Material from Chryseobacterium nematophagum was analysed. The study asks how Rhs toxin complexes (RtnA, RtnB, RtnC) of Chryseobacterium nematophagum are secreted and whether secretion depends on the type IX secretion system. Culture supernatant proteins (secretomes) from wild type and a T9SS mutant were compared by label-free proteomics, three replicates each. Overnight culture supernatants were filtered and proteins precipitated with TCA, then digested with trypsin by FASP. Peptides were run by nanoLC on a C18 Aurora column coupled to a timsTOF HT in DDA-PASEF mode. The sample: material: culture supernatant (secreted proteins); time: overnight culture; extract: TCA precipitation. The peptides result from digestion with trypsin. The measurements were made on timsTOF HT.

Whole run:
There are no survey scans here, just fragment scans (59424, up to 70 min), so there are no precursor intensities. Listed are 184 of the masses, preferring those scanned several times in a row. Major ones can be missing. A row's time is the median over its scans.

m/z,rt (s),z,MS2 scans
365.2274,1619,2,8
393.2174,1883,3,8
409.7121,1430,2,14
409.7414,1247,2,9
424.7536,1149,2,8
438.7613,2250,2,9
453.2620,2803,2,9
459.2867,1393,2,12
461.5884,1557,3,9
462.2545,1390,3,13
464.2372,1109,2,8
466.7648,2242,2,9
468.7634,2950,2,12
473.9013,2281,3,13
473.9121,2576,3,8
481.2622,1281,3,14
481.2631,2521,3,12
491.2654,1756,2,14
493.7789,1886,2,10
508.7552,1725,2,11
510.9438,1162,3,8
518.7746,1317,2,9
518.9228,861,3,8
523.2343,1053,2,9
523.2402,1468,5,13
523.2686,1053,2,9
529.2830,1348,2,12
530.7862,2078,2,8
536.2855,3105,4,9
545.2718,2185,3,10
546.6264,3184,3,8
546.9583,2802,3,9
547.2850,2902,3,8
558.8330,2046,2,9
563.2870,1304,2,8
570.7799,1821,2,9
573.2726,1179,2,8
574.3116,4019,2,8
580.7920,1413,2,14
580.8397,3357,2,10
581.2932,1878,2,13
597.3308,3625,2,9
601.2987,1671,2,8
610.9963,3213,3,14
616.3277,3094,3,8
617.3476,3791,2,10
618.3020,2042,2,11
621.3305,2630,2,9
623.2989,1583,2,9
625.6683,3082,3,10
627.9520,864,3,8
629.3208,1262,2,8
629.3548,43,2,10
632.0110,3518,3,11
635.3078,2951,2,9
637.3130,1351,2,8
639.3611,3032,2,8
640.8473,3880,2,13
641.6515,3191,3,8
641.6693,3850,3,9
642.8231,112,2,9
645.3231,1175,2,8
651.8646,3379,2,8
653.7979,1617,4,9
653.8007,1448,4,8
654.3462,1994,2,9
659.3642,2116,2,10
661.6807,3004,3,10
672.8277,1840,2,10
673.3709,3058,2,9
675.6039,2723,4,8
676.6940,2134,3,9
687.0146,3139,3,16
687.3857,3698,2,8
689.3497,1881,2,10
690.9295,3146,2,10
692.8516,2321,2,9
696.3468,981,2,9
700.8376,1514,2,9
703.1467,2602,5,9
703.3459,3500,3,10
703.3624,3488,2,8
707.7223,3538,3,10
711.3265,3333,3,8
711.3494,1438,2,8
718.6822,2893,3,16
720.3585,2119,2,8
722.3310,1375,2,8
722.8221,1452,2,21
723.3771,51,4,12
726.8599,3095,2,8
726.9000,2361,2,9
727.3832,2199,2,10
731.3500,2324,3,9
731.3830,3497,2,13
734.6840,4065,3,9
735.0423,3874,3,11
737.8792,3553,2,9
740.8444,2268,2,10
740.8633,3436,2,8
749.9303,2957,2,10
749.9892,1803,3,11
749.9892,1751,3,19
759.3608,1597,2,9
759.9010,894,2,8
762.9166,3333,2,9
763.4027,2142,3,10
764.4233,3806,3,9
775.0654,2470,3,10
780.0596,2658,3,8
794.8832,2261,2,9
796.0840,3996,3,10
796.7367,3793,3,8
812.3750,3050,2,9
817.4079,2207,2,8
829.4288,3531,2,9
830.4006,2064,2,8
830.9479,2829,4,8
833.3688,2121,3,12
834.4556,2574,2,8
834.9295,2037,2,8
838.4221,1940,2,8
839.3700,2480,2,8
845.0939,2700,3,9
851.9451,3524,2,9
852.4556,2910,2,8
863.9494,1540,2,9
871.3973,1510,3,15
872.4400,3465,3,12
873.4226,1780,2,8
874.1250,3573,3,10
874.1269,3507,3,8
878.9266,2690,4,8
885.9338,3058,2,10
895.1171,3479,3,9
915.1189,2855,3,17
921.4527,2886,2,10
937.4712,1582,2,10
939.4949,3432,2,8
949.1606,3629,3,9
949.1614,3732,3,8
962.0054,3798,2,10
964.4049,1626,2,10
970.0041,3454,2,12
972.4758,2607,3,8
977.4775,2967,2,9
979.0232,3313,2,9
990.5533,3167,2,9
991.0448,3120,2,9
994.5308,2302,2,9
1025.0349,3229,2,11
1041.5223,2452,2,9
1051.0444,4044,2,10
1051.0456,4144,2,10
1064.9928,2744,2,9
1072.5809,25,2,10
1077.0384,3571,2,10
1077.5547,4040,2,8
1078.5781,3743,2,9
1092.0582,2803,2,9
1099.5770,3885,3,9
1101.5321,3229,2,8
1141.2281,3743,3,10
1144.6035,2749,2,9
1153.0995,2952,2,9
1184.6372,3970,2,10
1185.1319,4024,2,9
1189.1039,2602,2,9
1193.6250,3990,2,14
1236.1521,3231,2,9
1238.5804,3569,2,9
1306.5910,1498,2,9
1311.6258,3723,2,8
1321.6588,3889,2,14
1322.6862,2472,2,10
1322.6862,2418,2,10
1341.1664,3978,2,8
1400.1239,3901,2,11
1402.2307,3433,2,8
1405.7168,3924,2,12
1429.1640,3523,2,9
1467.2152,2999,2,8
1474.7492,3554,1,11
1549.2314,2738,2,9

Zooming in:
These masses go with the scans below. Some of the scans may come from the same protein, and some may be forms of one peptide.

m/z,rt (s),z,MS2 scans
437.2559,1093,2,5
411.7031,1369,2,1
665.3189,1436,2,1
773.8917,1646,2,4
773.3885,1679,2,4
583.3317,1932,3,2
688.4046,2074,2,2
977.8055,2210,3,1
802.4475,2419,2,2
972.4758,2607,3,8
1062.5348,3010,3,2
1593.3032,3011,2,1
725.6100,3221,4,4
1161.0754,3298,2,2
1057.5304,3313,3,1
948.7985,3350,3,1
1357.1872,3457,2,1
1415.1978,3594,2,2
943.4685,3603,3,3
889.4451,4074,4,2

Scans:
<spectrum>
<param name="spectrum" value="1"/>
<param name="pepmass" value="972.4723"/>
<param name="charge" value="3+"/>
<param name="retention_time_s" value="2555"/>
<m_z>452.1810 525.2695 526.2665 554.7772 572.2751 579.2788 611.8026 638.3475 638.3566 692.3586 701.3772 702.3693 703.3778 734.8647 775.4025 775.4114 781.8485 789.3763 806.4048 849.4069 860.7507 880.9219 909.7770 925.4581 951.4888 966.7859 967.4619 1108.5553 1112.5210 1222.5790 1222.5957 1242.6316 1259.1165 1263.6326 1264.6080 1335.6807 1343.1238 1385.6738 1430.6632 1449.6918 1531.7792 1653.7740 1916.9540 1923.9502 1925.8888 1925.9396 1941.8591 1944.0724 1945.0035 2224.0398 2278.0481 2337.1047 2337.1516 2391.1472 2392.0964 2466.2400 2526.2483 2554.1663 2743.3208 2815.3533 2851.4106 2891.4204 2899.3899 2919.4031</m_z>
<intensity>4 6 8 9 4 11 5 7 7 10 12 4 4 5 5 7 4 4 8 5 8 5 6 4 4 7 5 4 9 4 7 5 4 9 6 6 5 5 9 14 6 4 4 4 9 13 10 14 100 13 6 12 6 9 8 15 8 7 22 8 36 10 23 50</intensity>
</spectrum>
Assignments: y4 525.2695, y5 638.3475, y6 775.4114, y9 1108.5553, y9²⁺ 554.7772, y10 1222.5957, y10²⁺ 611.8026, y11 1335.6807, y19 2224.0398, y19²⁺ 1112.5210, y20 2337.1047, y22³⁺ 860.7507, y23 2743.3208, b5 579.2788, b6 692.3586, b7 806.4048, b11 1263.6326, b13 1449.6918, b20 2278.0481, b21 2391.1472, b22 2554.1663, b7-NH3 789.3763, b14-H2O²⁺ 781.8485, parent-NH3³⁺ 966.7859
Proposed sequence: TAYDKINTNLEGEMLNSM(ox)VHLYQSK 99%
Protein: Dipeptidyl-peptidase (D1632_02590, A0A3M7LFP6)

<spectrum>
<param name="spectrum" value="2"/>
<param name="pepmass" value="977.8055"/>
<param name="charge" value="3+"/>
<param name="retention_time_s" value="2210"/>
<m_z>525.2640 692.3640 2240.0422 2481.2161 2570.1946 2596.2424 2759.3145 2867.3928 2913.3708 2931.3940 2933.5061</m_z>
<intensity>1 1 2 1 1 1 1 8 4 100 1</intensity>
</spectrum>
Compared with scan 1, the neutral mass is about 16.00 Da heavier. Recurring here: that scan's b6 and y4. Moved by the same mass: scan 1's b22 to 2570.1946, y19 to 2240.0422, y23 to 2759.3145.
Assignments: y4 525.2640, y19 2240.0422, y21 2481.2161, y22 2596.2424, y23 2759.3145, b6 692.3640, b22 2570.1946, parent 2931.3940
Proposed sequence: TAYDKINTNLEGEM(ox)LNSM(ox)VHLYQSK 90%
Protein: Dipeptidyl-peptidase (D1632_02590, A0A3M7LFP6)

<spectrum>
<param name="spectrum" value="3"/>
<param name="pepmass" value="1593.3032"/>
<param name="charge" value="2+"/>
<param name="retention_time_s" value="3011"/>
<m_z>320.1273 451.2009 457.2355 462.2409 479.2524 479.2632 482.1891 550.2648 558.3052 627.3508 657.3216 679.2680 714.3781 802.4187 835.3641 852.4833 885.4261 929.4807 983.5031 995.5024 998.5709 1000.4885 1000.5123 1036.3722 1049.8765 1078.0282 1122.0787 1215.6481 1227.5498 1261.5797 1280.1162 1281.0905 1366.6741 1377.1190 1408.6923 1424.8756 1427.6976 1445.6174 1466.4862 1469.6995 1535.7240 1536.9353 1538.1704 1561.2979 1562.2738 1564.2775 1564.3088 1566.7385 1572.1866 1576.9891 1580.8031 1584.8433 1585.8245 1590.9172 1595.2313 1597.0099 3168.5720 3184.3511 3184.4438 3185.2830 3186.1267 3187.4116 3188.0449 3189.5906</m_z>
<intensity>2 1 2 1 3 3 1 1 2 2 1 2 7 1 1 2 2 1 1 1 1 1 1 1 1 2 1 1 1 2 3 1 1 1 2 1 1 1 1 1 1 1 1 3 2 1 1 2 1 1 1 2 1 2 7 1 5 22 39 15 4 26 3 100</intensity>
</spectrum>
Assignments: y4 479.2632, y8 929.4807, y9 1000.5123, y24²⁺ 1280.1162, b4 457.2355, b6 627.3508, b7 714.3781, b27²⁺ 1427.6976, y4-NH3 462.2409, parent-CH4SO²⁺ 1561.2979
Proposed sequence: VNKDVASPTIM(ox)GLDSNNLSNVAYSSIFANK 60%
Protein: Dipeptidyl-peptidase (D1632_02590, A0A3M7LFP6), if the peptide is right

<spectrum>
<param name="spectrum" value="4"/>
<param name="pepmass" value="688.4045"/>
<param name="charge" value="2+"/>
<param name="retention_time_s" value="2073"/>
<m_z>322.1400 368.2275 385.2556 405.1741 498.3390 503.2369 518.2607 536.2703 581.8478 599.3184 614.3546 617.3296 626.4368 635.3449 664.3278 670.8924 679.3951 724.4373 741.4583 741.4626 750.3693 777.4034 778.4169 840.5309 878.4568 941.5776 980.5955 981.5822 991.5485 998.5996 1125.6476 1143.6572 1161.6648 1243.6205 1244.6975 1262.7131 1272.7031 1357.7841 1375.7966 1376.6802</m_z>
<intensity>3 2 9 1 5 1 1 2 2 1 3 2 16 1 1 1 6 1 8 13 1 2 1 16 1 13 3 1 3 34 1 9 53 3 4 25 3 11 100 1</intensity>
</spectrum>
Assignments: y3 385.2556, y4 498.3390, y5 626.4368, y6 741.4626, y7 840.5309, y8 941.5776, y9 998.5996, y10 1161.6648, y11 1262.7131, b5 536.2703, b6 635.3449, b7 750.3693, b8 878.4568, b9 991.5485, y3-NH3 368.2275, y6-NH3 724.4373, y9-H2O 980.5955, y9-NH3 981.5822, y10-H2O 1143.6572, y11-H2O 1244.6975, b5-H2O 518.2607, b6-H2O 617.3296, parent-H2O²⁺ 679.3951, parent 1375.7966, internal TYG 322.1400
Proposed sequence: LTYGTVDKLPIR 99%
Protein: Dipeptidyl-peptidase (D1632_02590, A0A3M7LFP6)

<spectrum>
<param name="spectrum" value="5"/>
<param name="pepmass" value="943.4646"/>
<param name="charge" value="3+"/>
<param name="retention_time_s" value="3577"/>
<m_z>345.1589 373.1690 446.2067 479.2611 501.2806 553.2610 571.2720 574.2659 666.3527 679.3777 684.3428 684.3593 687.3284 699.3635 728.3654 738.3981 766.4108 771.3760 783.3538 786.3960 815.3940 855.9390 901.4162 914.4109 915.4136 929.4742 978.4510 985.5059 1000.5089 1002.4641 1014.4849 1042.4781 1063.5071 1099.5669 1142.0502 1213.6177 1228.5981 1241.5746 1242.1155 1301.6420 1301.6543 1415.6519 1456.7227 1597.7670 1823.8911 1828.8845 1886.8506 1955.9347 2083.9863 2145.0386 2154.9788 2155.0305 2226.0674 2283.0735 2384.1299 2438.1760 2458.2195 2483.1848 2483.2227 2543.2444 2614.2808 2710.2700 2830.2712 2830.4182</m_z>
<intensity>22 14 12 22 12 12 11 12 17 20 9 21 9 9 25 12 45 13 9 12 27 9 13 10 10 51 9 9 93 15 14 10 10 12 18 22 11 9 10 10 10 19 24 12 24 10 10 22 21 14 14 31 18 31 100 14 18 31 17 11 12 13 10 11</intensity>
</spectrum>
Assignments: y4 479.2611, y6 679.3777, y7 766.4108, y8 929.4742, y9 1000.5089, y10 1099.5669, y11 1213.6177, y20 2145.0386, y23²⁺ 1228.5981, y24 2543.2444, y25 2614.2808, b4 373.1690, b6 571.2720, b7 684.3593, b8 815.3940, b10 985.5059, b14 1415.6519, b18 1828.8845, y16-H2O²⁺ 855.9390, y23-H2O 2438.1760, b6-H2O 553.2610, b7-H2O 666.3527, b16-H2O 1597.7670
Proposed sequence: DVASPTIMGLDSNNLSNVAYSSIFANK 99%
Protein: Dipeptidyl-peptidase (D1632_02590, A0A3M7LFP6)

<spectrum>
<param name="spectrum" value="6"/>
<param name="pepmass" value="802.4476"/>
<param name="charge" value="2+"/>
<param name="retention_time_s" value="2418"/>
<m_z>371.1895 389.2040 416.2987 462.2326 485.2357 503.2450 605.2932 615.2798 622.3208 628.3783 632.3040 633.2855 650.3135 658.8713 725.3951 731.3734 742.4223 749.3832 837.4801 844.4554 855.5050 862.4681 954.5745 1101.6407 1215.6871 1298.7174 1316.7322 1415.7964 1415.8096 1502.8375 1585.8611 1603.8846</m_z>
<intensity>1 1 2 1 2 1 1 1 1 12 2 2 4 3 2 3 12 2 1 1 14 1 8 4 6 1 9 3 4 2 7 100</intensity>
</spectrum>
Assignments: y3 416.2987, y5 628.3783, y6 742.4223, y7 855.5050, y8 954.5745, y9 1101.6407, y10 1215.6871, y11 1316.7322, y11²⁺ 658.8713, y12 1415.7964, y13 1502.8375, b4 389.2040, b5 503.2450, b6 650.3135, b7 749.3832, b8 862.4681, y6-NH3 725.3951, y11-H2O 1298.7174, b4-H2O 371.1895, b5-H2O 485.2357, b6-H2O 632.3040, b6-NH3 633.2855, b7-H2O 731.3734, b8-H2O 844.4554, a6 622.3208, parent 1603.8846, internal VTNF 462.2326
Proposed sequence: TSVTNFVLNPDRLK 99%
Protein: Dipeptidyl-peptidase (D1632_02590, A0A3M7LFP6)

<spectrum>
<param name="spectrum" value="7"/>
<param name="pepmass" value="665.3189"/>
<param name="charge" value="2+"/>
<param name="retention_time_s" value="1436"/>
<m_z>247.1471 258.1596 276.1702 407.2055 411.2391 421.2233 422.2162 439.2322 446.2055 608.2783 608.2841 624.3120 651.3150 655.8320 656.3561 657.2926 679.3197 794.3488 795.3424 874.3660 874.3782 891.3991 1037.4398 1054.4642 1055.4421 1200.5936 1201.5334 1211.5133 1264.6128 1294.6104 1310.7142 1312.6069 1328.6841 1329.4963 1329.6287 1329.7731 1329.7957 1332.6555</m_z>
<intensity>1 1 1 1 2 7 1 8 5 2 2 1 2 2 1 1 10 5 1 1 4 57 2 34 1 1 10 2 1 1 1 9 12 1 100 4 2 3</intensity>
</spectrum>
Assignments: y3 407.2055, y5 608.2841, y6 679.3197, y7 794.3488, y8 891.3991, y8²⁺ 446.2055, y9 1054.4642, y10 1201.5334, b2 276.1702, b3 439.2322, b5 651.3150, y8-NH3 874.3782, y9-NH3 1037.4398, b2-H2O 258.1596, b3-H2O 421.2233, a3 411.2391, parent 1329.6287
Proposed sequence: KFYPDANSTMR 99%
Protein: Dipeptidyl-peptidase (D1632_02590, A0A3M7LFP6)

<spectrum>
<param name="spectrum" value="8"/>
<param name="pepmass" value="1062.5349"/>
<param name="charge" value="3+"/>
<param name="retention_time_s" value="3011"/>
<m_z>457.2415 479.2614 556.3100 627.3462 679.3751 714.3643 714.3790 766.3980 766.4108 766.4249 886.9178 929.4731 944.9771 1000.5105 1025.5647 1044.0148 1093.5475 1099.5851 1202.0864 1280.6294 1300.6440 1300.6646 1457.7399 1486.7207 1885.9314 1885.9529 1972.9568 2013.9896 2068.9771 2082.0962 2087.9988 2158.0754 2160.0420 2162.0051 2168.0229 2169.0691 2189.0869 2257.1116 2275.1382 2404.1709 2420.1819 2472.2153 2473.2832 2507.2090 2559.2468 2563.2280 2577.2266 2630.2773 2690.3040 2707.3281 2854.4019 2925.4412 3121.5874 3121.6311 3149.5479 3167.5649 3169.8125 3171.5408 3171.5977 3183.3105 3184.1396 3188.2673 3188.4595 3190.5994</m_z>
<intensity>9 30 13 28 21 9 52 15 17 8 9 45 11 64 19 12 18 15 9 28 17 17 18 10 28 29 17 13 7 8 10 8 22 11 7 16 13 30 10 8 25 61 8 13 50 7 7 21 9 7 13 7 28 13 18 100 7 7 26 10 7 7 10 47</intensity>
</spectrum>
Compared with scan 5, this peptide measures about 357.21 Da heavier. The peaks in common include that scan's y4, y6, y7, y8, y9 and y10.
Assignments: y4 479.2614, y6 679.3751, y7 766.4108, y8 929.4731, y9 1000.5105, y10 1099.5851, y12 1300.6440, y19 2013.9896, y23 2472.2153, y24 2559.2468, y25 2630.2773, b4 457.2415, b5 556.3100, b6 627.3462, b7 714.3790, b10 1025.5647, b14 1457.7399, b18 1885.9314, b19 1972.9568, b20²⁺ 1044.0148, b21²⁺ 1093.5475, b22 2257.1116, b23 2420.1819, b24 2507.2090, b26 2707.3281, b27 2854.4019, b28 2925.4412, b21-NH3 2169.0691, b23-NH3²⁺ 1202.0864, b25-NH3 2577.2266, b26-NH3 2690.3040
Proposed sequence: VNKDVASPTIM(ox)GLDSNNLSNVAYSSIFANK 99%
Protein: Dipeptidyl-peptidase (D1632_02590, A0A3M7LFP6)

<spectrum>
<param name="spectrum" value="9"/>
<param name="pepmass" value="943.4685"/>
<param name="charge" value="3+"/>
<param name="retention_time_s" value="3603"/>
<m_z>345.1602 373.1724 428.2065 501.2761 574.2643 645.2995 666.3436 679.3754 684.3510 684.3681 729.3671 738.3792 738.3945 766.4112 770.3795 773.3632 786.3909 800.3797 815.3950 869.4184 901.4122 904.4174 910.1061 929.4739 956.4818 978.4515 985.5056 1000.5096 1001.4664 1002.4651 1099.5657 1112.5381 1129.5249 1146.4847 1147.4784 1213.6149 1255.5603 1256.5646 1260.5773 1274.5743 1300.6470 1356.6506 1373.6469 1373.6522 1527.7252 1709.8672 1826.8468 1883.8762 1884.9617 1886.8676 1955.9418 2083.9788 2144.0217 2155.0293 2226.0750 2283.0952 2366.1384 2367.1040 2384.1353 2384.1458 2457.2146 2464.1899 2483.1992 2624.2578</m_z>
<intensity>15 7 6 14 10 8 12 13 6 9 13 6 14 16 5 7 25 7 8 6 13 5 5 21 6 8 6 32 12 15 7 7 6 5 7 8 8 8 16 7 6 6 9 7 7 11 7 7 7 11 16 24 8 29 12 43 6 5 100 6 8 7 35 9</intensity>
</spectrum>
Same precursor as scan 5 and at about the same time. The peaks in common include that scan's b8, b10, y6, y7, y8, y9, y10 and y11.
Assignments: y6 679.3754, y7 766.4112, y8 929.4739, y9 1000.5096, y10 1099.5657, y11 1213.6149, y12 1300.6470, b4 373.1724, b7 684.3510, b8 815.3950, b10 985.5056, y17-NH3 1826.8468, b7-H2O 666.3436
Proposed sequence: DVASPTIMGLDSNNLSNVAYSSIFANK 90%
Protein: Dipeptidyl-peptidase (D1632_02590, A0A3M7LFP6)

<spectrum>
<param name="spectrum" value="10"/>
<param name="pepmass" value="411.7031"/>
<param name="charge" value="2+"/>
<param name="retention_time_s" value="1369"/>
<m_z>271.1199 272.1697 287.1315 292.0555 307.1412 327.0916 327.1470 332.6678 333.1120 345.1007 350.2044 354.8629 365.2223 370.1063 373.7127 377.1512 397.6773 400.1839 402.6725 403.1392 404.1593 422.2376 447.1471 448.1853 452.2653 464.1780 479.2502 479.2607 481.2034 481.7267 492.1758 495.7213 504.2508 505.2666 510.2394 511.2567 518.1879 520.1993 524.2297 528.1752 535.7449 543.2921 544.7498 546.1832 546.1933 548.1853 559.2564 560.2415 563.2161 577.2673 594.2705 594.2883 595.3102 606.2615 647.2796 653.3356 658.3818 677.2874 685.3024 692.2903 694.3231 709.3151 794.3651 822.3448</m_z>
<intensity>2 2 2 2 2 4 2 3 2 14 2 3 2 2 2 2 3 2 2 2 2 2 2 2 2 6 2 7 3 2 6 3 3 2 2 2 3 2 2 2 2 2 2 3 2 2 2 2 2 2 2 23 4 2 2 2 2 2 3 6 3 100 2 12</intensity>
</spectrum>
Assignments: y3 365.2223, y4 479.2607, y5 594.2883, y6 709.3151, y5-NH3 577.2673, y6-NH3 692.2903, internal DNFA 448.1853, internal DDNF 492.1758
Proposed sequence: IDDNFAK 70%
Protein: Dipeptidyl-peptidase (D1632_02590, A0A3M7LFP6), if the peptide is right

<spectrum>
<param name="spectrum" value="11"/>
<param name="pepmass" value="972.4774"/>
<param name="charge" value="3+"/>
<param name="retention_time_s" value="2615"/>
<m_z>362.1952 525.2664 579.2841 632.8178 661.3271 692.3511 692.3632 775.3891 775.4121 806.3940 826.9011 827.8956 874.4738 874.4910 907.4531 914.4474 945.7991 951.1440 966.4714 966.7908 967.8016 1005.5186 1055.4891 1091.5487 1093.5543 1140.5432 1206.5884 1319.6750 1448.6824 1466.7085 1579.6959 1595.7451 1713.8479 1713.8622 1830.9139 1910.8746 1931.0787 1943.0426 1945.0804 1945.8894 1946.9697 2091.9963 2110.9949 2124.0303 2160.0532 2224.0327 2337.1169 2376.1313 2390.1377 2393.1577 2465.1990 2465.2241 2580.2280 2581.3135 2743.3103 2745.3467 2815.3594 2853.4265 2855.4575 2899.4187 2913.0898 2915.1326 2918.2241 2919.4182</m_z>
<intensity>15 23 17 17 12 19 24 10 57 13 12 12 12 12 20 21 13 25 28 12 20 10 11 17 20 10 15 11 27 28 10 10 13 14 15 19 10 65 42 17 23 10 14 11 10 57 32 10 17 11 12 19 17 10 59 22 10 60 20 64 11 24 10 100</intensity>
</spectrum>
The same precursor as scan 1. A modification may sit on another residue here, which would move the fragments between the two sites. Recurring here: scan 1's b5, b6, b7, y4, y6, y19, y20 and y23.
Assignments: y4 525.2664, y6 775.4121, y7 874.4738, y8 1005.5186, y10 1206.5884, y11 1319.6750, y12 1466.7085, y13 1595.7451, y14²⁺ 826.9011, y18²⁺ 1055.4891, y19 2224.0327, y20 2337.1169, y21 2465.2241, y22 2580.2280, y23 2743.3103, b5 579.2841, b6 692.3632, b7 806.3940, b8 907.4531, b17 1910.8746, y12-H2O 1448.6824, y18-H2O 2091.9963, b14-NH3 1579.6959, parent-H2O³⁺ 966.4714, parent-NH3³⁺ 966.7908
Proposed sequence: TAYDKINTNLEGEM(ox)LNSMVHLYQSK 99%
Protein: Dipeptidyl-peptidase (D1632_02590, A0A3M7LFP6)

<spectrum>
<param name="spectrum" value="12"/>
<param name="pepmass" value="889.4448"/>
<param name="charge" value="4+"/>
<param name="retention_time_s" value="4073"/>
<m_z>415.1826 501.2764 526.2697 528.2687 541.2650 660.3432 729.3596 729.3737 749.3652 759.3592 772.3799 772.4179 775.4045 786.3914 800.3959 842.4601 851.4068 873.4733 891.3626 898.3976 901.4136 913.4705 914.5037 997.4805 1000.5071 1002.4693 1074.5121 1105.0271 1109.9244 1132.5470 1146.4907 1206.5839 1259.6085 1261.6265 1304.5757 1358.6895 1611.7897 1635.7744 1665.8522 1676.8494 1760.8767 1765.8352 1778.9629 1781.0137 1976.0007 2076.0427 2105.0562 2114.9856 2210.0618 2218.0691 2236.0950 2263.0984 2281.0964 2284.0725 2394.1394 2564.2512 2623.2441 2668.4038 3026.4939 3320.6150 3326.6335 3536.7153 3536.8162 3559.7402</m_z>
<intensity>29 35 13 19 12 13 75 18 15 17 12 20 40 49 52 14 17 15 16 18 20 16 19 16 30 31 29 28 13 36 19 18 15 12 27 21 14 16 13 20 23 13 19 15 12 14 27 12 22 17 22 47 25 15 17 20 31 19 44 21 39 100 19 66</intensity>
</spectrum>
Assignments: y6 775.4045, y10 1206.5839, y11²⁺ 660.3432, y15 1765.8352, y22 2564.2512, y29 3326.6335, b4 415.1826, b5 528.2687, b15 1676.8494, b18 1976.0007, b19 2105.0562, b20 2236.0950, b20-H2O 2218.0691
Proposed sequence: VEDAIKTAYDKINTNLEGEMLNSMVHLYQSK 90%
Protein: Dipeptidyl-peptidase (D1632_02590, A0A3M7LFP6)
Probably mixed in: TVLEDFKPDFIYVHGDTTTTMAASIAGFYSGAK, charge 4, m/z 889.19; its peaks: y7 729.3596, y8 800.3959, y10 1000.5071, b20 2281.0964

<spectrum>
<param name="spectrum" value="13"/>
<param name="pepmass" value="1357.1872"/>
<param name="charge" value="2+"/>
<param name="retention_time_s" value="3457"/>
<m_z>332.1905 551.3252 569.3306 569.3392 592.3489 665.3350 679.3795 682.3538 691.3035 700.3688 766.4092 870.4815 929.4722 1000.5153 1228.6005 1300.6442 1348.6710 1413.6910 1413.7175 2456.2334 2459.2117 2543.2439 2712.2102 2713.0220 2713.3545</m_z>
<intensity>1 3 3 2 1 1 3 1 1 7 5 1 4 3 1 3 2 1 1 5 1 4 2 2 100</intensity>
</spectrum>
Relative to scan 5, the neutral mass is about 115.01 Da lighter. Recurring here: that scan's y6, y7, y8, y9, y23²⁺ and y24. Moved by the same mass: that scan's b8 to 700.3688 (b7 here), b10 to 870.4815 (b9 here), b14 to 1300.6442 (b13 here).
Assignments: y3 332.1905, y5 592.3489, y6 679.3795, y7 766.4092, y8 929.4722, y9 1000.5153, y13 1413.7175, y23 2456.2334, y23²⁺ 1228.6005, y24 2543.2439, b6 569.3306, b7 700.3688, b9 870.4815, b13 1300.6442, b14 1413.6910, b6-H2O 551.3252, b7-H2O 682.3538, parent-NH3²⁺ 1348.6710, parent 2713.3545
Proposed sequence: VASPTIMGLDSNNLSNVAYSSIFANK 99%
Protein: Dipeptidyl-peptidase (D1632_02590, A0A3M7LFP6)

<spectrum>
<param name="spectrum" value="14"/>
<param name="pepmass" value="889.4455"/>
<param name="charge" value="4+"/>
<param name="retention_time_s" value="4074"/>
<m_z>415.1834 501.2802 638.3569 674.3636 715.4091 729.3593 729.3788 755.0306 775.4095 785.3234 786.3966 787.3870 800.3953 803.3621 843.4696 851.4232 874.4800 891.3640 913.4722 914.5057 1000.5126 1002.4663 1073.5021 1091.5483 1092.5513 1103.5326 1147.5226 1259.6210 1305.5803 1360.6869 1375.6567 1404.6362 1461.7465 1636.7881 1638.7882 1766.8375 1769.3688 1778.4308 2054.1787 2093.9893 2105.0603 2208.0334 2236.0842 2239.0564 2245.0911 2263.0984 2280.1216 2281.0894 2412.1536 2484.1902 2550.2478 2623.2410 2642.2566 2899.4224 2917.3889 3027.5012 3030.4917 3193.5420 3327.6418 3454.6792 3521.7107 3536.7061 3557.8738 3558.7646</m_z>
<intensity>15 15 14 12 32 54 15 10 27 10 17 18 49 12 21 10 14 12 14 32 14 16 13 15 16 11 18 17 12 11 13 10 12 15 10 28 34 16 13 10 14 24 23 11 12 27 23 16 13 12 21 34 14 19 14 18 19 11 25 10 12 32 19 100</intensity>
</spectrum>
The same precursor as scan 12 and at about the same time. Shared peaks include that scan's b4, b19, b20 and y6.
Assignments: y5 638.3569, y6 775.4095, y7 874.4800, y9 1092.5513, y14 1636.7881, y18 2093.9893, y19 2208.0334, y25 2899.4224, y26 3027.5012, b4 415.1834, b12²⁺ 674.3636, b13 1461.7465, b19 2105.0603, b20 2236.0842, b23 2550.2478, b26 2917.3889, b27 3030.4917, b28 3193.5420
Proposed sequence: VEDAIKTAYDKINTNLEGEMLNSMVHLYQSK 99%
Protein: Dipeptidyl-peptidase (D1632_02590, A0A3M7LFP6)
Probably mixed in: LMTDNDIQLDYTDVLAQAEQLVR, charge 3, m/z 888.78; its peaks: y6 715.4091, b7 803.3621, y7 843.4696, y8 914.5057

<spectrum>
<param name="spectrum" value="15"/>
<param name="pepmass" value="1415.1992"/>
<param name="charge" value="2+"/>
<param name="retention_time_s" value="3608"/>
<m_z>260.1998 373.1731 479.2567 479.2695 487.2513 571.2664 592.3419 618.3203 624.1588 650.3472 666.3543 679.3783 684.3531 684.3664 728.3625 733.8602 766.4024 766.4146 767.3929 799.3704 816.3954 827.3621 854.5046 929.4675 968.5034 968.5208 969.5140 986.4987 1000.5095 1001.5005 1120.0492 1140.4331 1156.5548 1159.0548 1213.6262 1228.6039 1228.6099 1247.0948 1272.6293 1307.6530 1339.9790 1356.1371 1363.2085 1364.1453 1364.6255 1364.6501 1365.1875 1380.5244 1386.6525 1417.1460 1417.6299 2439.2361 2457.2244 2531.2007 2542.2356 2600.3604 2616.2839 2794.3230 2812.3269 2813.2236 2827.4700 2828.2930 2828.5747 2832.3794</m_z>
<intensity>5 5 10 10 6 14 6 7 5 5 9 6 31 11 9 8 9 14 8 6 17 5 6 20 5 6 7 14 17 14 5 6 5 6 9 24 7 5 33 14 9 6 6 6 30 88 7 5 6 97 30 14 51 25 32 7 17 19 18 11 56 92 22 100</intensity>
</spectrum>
Assignments: y4 479.2567, y5 592.3419, y6 679.3783, y7 766.4146, y8 929.4675, y9 1000.5095, y11 1213.6262, y23²⁺ 1228.6099, y25²⁺ 1307.6530, b4 373.1731, b6 571.2664, b7 684.3531, b7-H2O 666.3543
Proposed sequence: DVASPTIMGLDSNNLSNVAYSSIFANK via the M+1 peak 50%; DVASPTIMGLDSNN(deam)LSNVAYSSIFANK 15%; DVASPTIMGLDSN(deam)NLSNVAYSSIFANK 10%
Protein: Dipeptidyl-peptidase (D1632_02590, A0A3M7LFP6), if the peptide is right

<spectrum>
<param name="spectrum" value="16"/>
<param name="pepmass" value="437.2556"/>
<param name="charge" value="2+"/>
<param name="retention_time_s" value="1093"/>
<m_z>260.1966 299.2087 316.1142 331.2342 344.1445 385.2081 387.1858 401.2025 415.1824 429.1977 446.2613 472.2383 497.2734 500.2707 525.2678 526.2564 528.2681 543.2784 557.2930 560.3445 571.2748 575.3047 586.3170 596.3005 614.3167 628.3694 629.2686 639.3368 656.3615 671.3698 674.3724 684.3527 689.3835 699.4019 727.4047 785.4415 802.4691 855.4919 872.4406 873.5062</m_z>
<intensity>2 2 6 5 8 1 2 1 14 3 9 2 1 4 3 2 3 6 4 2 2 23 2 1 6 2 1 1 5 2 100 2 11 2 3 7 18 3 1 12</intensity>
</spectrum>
Assignments: y2 260.1966, y3 331.2342, y4 446.2613, y5 575.3047, y6 674.3724, y7 802.4691, b3 299.2087, b5 543.2784, b6 614.3167, b7 727.4047, y5-H2O 557.2930, y6-H2O 656.3615, y7-NH3 785.4415, b5-H2O 525.2678, b5-NH3 526.2564, b6-H2O 596.3005, a6 586.3170, a7 699.4019, parent 873.5062, internal EDA 316.1142, internal VED 344.1445, internal VEDA 415.1824, internal EDAI 429.1977, internal KVED 472.2383
Proposed sequence: AKVEDAIK 99%
Protein: Dipeptidyl-peptidase (D1632_02590, A0A3M7LFP6)

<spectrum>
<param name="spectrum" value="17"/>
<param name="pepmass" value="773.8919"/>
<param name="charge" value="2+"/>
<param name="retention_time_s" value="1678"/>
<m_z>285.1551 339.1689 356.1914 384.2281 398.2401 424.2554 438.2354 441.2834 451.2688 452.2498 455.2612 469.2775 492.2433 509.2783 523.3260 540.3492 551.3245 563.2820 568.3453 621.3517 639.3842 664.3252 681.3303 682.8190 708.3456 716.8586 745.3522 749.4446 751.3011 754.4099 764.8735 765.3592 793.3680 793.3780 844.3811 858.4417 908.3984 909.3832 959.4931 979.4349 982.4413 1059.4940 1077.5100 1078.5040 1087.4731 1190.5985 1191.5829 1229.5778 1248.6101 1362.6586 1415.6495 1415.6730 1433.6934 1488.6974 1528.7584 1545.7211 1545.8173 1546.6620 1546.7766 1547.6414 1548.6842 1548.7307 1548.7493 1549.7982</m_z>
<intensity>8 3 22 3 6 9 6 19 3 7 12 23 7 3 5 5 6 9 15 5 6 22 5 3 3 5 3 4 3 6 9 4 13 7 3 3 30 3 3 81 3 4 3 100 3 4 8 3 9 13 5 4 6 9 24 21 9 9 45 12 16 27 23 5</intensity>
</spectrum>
Assignments: y4 492.2433, y5 563.2820, y6 664.3252, y7 793.3680, y8 908.3984, y9 979.4349, y10 1078.5040, y11 1191.5829, y12 1248.6101, y13 1362.6586, y14 1433.6934, b4 356.1914, b5 469.2775, b6 568.3453, b7 639.3842, b8 754.4099, y14-H2O 1415.6730, y14-H2O²⁺ 708.3456, b4-NH3 339.1689, b5-H2O 451.2688, b5-NH3 452.2498, b6-NH3 551.3245, a5 441.2834, a6 540.3492, parent 1546.7766, internal NGI 285.1551, internal NGIV 384.2281
Proposed sequence: IANGIVADQ(deam)TASTER 99%
Protein: Dipeptidyl-peptidase (D1632_02590, A0A3M7LFP6)

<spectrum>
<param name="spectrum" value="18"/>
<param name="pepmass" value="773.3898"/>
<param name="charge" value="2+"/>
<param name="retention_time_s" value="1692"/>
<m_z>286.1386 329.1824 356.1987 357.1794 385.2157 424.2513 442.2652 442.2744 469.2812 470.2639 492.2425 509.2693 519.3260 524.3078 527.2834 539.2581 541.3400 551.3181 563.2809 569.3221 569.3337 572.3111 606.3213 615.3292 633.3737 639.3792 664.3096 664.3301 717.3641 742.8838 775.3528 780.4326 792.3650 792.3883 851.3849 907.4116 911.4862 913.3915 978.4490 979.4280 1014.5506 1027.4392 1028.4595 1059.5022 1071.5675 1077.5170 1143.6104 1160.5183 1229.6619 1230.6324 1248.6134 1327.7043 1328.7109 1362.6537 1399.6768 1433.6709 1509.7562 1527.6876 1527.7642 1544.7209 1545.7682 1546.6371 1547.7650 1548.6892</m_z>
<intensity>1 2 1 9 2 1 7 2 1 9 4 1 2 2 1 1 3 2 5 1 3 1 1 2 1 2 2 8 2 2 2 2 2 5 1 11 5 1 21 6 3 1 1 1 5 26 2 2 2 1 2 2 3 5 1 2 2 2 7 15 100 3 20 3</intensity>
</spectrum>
Against scan 17, this peptide measures about 1.00 Da lighter. Shared peaks include that scan's b4, b5, b7, y4, y5 and y6. Shifted by that mass: scan 17's y8 to 907.4116, y9 to 978.4490, y10 to 1077.5170.
Assignments: y4 492.2425, y5 563.2809, y6 664.3301, y7 792.3883, y8 907.4116, y9 978.4490, y10 1077.5170, y10²⁺ 539.2581, b4 356.1987, b5 469.2812, b7 639.3792, y7-NH3 775.3528, y10-H2O 1059.5022, b6-NH3 551.3181, internal VAD 286.1386
Proposed sequence: IANGIVADQTASTER 90%
Protein: Dipeptidyl-peptidase (D1632_02590, A0A3M7LFP6)

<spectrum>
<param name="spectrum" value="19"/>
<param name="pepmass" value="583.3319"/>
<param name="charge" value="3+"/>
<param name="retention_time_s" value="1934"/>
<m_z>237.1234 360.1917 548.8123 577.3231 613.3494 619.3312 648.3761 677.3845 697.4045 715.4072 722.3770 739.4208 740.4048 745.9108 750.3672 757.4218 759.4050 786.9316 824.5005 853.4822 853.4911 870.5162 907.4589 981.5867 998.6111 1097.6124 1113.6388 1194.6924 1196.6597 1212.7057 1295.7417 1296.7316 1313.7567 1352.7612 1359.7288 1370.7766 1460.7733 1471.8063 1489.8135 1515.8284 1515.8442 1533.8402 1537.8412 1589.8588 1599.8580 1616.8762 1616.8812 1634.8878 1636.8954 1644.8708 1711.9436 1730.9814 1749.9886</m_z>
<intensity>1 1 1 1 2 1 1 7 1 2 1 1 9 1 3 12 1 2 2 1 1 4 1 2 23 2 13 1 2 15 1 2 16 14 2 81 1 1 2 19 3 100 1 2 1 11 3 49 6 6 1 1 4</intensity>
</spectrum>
Relative to scan 4, this peptide measures about 372.18 Da heavier. Shared peaks include that scan's b7. Moved by the same mass: that scan's y4 to 870.5162 (y7 here), y5 to 998.6111 (y8 here), y6 to 1113.6388 (y9 here), y7 to 1212.7057 (y10 here), y8 to 1313.7567 (y11 here).
Assignments: y7 870.5162, y8 998.6111, y9 1113.6388, y10 1212.7057, y11 1313.7567, y12 1370.7766, y13 1533.8402, y14 1634.8878, b7 750.3672, y6-H2O 739.4208, y6-NH3 740.4048, y7-NH3 853.4911, y8-NH3 981.5867, y9-NH3²⁺ 548.8123, y10-H2O 1194.6924, y11-H2O 1295.7417, y11-NH3 1296.7316, y11-H2O²⁺ 648.3761, y12-H2O 1352.7612, y12-NH3²⁺ 677.3845, y13-H2O 1515.8284, y14-H2O 1616.8762, b3-H2O 360.1917, a7 722.3770, parent-H2O³⁺ 577.3231
Proposed sequence: LTYGTVDKLPIRTDR 99%
Protein: Dipeptidyl-peptidase (D1632_02590, A0A3M7LFP6)

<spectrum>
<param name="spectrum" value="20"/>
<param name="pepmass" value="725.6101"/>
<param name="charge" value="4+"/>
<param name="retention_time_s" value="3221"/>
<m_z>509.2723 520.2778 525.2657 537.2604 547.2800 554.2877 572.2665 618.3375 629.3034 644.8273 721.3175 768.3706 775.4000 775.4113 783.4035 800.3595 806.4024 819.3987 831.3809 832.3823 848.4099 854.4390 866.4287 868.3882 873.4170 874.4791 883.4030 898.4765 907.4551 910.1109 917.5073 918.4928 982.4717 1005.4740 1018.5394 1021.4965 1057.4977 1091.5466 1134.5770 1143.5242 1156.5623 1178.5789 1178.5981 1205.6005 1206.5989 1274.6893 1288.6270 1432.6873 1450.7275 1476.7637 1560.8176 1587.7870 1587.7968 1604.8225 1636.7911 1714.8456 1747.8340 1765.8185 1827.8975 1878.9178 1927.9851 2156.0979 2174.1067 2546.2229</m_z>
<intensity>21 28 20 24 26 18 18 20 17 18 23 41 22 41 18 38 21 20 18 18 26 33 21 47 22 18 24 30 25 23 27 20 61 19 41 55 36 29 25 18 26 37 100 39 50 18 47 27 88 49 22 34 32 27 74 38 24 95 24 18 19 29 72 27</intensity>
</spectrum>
Relative to scan 1, this peptide measures about 15.98 Da lighter. Shared peaks include that scan's b7, y4 and y6. Moved by the same mass: that scan's y10 to 1206.5989.
Assignments: y4 525.2657, y6 775.4113, y7 874.4791, y10 1206.5989, y12 1450.7275, y14 1636.7911, y15 1765.8185, y15²⁺ 883.4030, y16 1878.9178, b7 806.4024, b8 907.4551, b9 1021.4965, b10 1134.5770, y15-H2O 1747.8340, y22-H2O 2546.2229, b13-NH3 1432.6873, internal YDKI 520.2778
Proposed sequence: TAYDKINTNLEGEMLNSMVHLYQSK 90%
Protein: Dipeptidyl-peptidase (D1632_02590, A0A3M7LFP6)

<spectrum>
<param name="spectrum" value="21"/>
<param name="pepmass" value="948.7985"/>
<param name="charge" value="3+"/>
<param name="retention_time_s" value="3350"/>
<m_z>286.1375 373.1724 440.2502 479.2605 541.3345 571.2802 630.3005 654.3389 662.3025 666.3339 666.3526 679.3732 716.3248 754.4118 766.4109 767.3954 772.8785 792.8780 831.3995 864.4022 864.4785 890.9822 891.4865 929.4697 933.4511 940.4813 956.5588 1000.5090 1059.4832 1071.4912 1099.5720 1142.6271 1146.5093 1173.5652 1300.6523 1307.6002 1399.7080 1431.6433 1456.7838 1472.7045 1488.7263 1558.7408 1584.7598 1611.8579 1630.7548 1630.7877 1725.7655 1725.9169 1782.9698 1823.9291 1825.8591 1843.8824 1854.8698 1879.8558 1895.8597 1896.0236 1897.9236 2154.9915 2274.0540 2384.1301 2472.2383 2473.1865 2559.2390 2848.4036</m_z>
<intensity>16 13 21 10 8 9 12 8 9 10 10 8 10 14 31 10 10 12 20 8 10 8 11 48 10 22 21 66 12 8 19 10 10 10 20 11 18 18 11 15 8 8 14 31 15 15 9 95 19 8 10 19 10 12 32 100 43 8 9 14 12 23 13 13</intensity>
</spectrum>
Relative to scan 9, this peptide measures about 15.99 Da heavier. Recurring here: that scan's b4, y6, y7, y8, y9, y10 and y12. Shifted by that mass: scan 9's b8 to 831.3995.
Assignments: y4 479.2605, y6 679.3732, y7 766.4109, y8 929.4697, y9 1000.5090, y10 1099.5720, y12 1300.6523, y17 1843.8824, y23 2472.2383, y24 2559.2390, b3 286.1375, b4 373.1724, b6 571.2802, b8 831.3995, b14 1431.6433, y17-H2O 1825.8591, b7-H2O 666.3526, b8-CH4SO 767.3954
Proposed sequence: DVASPTIM(ox)GLDSNNLSNVAYSSIFANK 99%
Protein: Dipeptidyl-peptidase (D1632_02590, A0A3M7LFP6)

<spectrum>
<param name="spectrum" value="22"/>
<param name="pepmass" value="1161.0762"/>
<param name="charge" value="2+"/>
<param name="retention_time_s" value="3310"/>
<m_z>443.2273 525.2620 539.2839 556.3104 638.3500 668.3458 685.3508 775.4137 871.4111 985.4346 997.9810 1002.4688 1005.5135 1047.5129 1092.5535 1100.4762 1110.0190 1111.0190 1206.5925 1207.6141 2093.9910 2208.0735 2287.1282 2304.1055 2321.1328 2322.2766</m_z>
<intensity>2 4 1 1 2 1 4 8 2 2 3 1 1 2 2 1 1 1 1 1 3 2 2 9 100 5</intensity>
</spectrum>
Compared with scan 20, this peptide measures about 578.27 Da lighter. The peaks in common include that scan's y4, y6 and y10. Shifted by that mass: that scan's b9 to 443.2273 (b4 here), b10 to 556.3104 (b5 here).
Assignments: y4 525.2620, y5 638.3500, y6 775.4137, y8 1005.5135, y9 1092.5535, y10 1206.5925, y18 2093.9910, y18²⁺ 1047.5129, y19 2208.0735, b4 443.2273, b5 556.3104, b6 685.3508, b8 871.4111, b9 1002.4688, b5-NH3 539.2839, b9-NH3 985.4346, parent 2321.1328
Proposed sequence: INTNLEGEMLNSMVHLYQSK 99%
Protein: Dipeptidyl-peptidase (D1632_02590, A0A3M7LFP6)

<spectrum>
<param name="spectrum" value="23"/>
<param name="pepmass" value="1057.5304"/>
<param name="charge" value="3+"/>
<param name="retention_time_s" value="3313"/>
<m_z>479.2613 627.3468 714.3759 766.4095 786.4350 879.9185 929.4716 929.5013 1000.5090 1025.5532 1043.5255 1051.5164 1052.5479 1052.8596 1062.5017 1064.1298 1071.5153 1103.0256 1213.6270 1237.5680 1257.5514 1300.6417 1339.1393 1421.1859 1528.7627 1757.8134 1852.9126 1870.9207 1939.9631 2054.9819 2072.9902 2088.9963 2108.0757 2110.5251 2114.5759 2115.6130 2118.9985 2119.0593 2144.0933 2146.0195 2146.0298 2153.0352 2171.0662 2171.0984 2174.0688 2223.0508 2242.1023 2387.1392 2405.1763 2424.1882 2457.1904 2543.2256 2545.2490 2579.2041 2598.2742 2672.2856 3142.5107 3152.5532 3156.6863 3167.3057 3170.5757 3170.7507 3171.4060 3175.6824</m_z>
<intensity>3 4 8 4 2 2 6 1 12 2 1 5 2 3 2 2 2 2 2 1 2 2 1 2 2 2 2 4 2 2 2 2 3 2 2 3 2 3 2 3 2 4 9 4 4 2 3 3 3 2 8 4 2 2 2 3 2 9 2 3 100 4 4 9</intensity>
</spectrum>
Against scan 8, the neutral mass is about 15.01 Da lighter. Shared peaks include scan 8's b6, b7, b10, y4, y7, y8, y9 and y12. Moved by the same mass: that scan's b18 to 1870.9207, b22 to 2242.1023, b23 to 2405.1763, y23 to 2457.1904.
Assignments: y4 479.2613, y7 766.4095, y8 929.4716, y9 1000.5090, y12 1300.6417, y20 2146.0195, y23 2457.1904, b6 627.3468, b7 714.3759, b10 1025.5532, b12 1213.6270, b15 1528.7627, b17 1757.8134, b18 1870.9207, b21 2171.0662, b22 2242.1023, b23 2405.1763, b25 2579.2041, b18-H2O 1852.9126, b19-H2O 1939.9631, b20-NH3 2054.9819, b21-H2O 2153.0352, b23-H2O 2387.1392, parent-H2O³⁺ 1051.5164, parent 3170.5757
Proposed sequence: VNKDVASPTIMGLDSNN(deam)LSNVAYSSIFANK 65%; VNKDVASPTIMGLDSN(deam)NLSNVAYSSIFANK 25%
Protein: Dipeptidyl-peptidase (D1632_02590, A0A3M7LFP6)

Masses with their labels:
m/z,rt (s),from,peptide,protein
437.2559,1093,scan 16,AKVEDAIK,Dipeptidyl-peptidase (A0A3M7LFP6)
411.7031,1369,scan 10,IDDNFAK (uncertain),"Dipeptidyl-peptidase (A0A3M7LFP6), if the peptide is right"
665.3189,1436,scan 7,KFYPDANSTMR,Dipeptidyl-peptidase (A0A3M7LFP6)
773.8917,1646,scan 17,IANGIVADQ(deam)TASTER,Dipeptidyl-peptidase (A0A3M7LFP6)
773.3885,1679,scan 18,IANGIVADQTASTER,Dipeptidyl-peptidase (A0A3M7LFP6)
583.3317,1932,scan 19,LTYGTVDKLPIRTDR,Dipeptidyl-peptidase (A0A3M7LFP6)
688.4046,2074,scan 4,LTYGTVDKLPIR,Dipeptidyl-peptidase (A0A3M7LFP6)
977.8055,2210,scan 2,TAYDKINTNLEGEM(ox)LNSM(ox)VHLYQSK,Dipeptidyl-peptidase (A0A3M7LFP6)
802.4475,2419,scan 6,TSVTNFVLNPDRLK,Dipeptidyl-peptidase (A0A3M7LFP6)
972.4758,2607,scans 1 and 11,TAYDKINTNLEGEM(ox)LNSMVHLYQSK,Dipeptidyl-peptidase (A0A3M7LFP6)
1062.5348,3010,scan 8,VNKDVASPTIM(ox)GLDSNNLSNVAYSSIFANK,Dipeptidyl-peptidase (A0A3M7LFP6)
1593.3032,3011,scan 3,VNKDVASPTIM(ox)GLDSNNLSNVAYSSIFANK (uncertain),"Dipeptidyl-peptidase (A0A3M7LFP6), if the peptide is right"
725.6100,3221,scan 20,TAYDKINTNLEGEMLNSMVHLYQSK,Dipeptidyl-peptidase (A0A3M7LFP6)
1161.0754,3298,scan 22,INTNLEGEMLNSMVHLYQSK,Dipeptidyl-peptidase (A0A3M7LFP6)
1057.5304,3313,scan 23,VNKDVASPTIMGLDSNN(deam)LSNVAYSSIFANK (site uncertain),Dipeptidyl-peptidase (A0A3M7LFP6)
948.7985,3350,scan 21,DVASPTIM(ox)GLDSNNLSNVAYSSIFANK,Dipeptidyl-peptidase (A0A3M7LFP6)
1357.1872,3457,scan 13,VASPTIMGLDSNNLSNVAYSSIFANK,Dipeptidyl-peptidase (A0A3M7LFP6)
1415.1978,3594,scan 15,DVASPTIMGLDSNNLSNVAYSSIFANK via the M+1 peak (uncertain),"Dipeptidyl-peptidase (A0A3M7LFP6), if the peptide is right"
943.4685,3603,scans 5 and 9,DVASPTIMGLDSNNLSNVAYSSIFANK,Dipeptidyl-peptidase (A0A3M7LFP6)
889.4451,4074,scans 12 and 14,VEDAIKTAYDKINTNLEGEMLNSMVHLYQSK,Dipeptidyl-peptidase (A0A3M7LFP6)

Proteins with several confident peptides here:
- Scans 1, 2, 4, 5, 6, 7, 8, 9, 11, 12, 13, 14, 16, 17, 18, 19, 20, 21, 22 and 23: 12 peptides of Dipeptidyl-peptidase (D1632_02590, A0A3M7LFP6). These scans cover residues 424-500, 509-523 and 550-575 of its 733 residues. Scans 3, 10 and 15 may belong here too.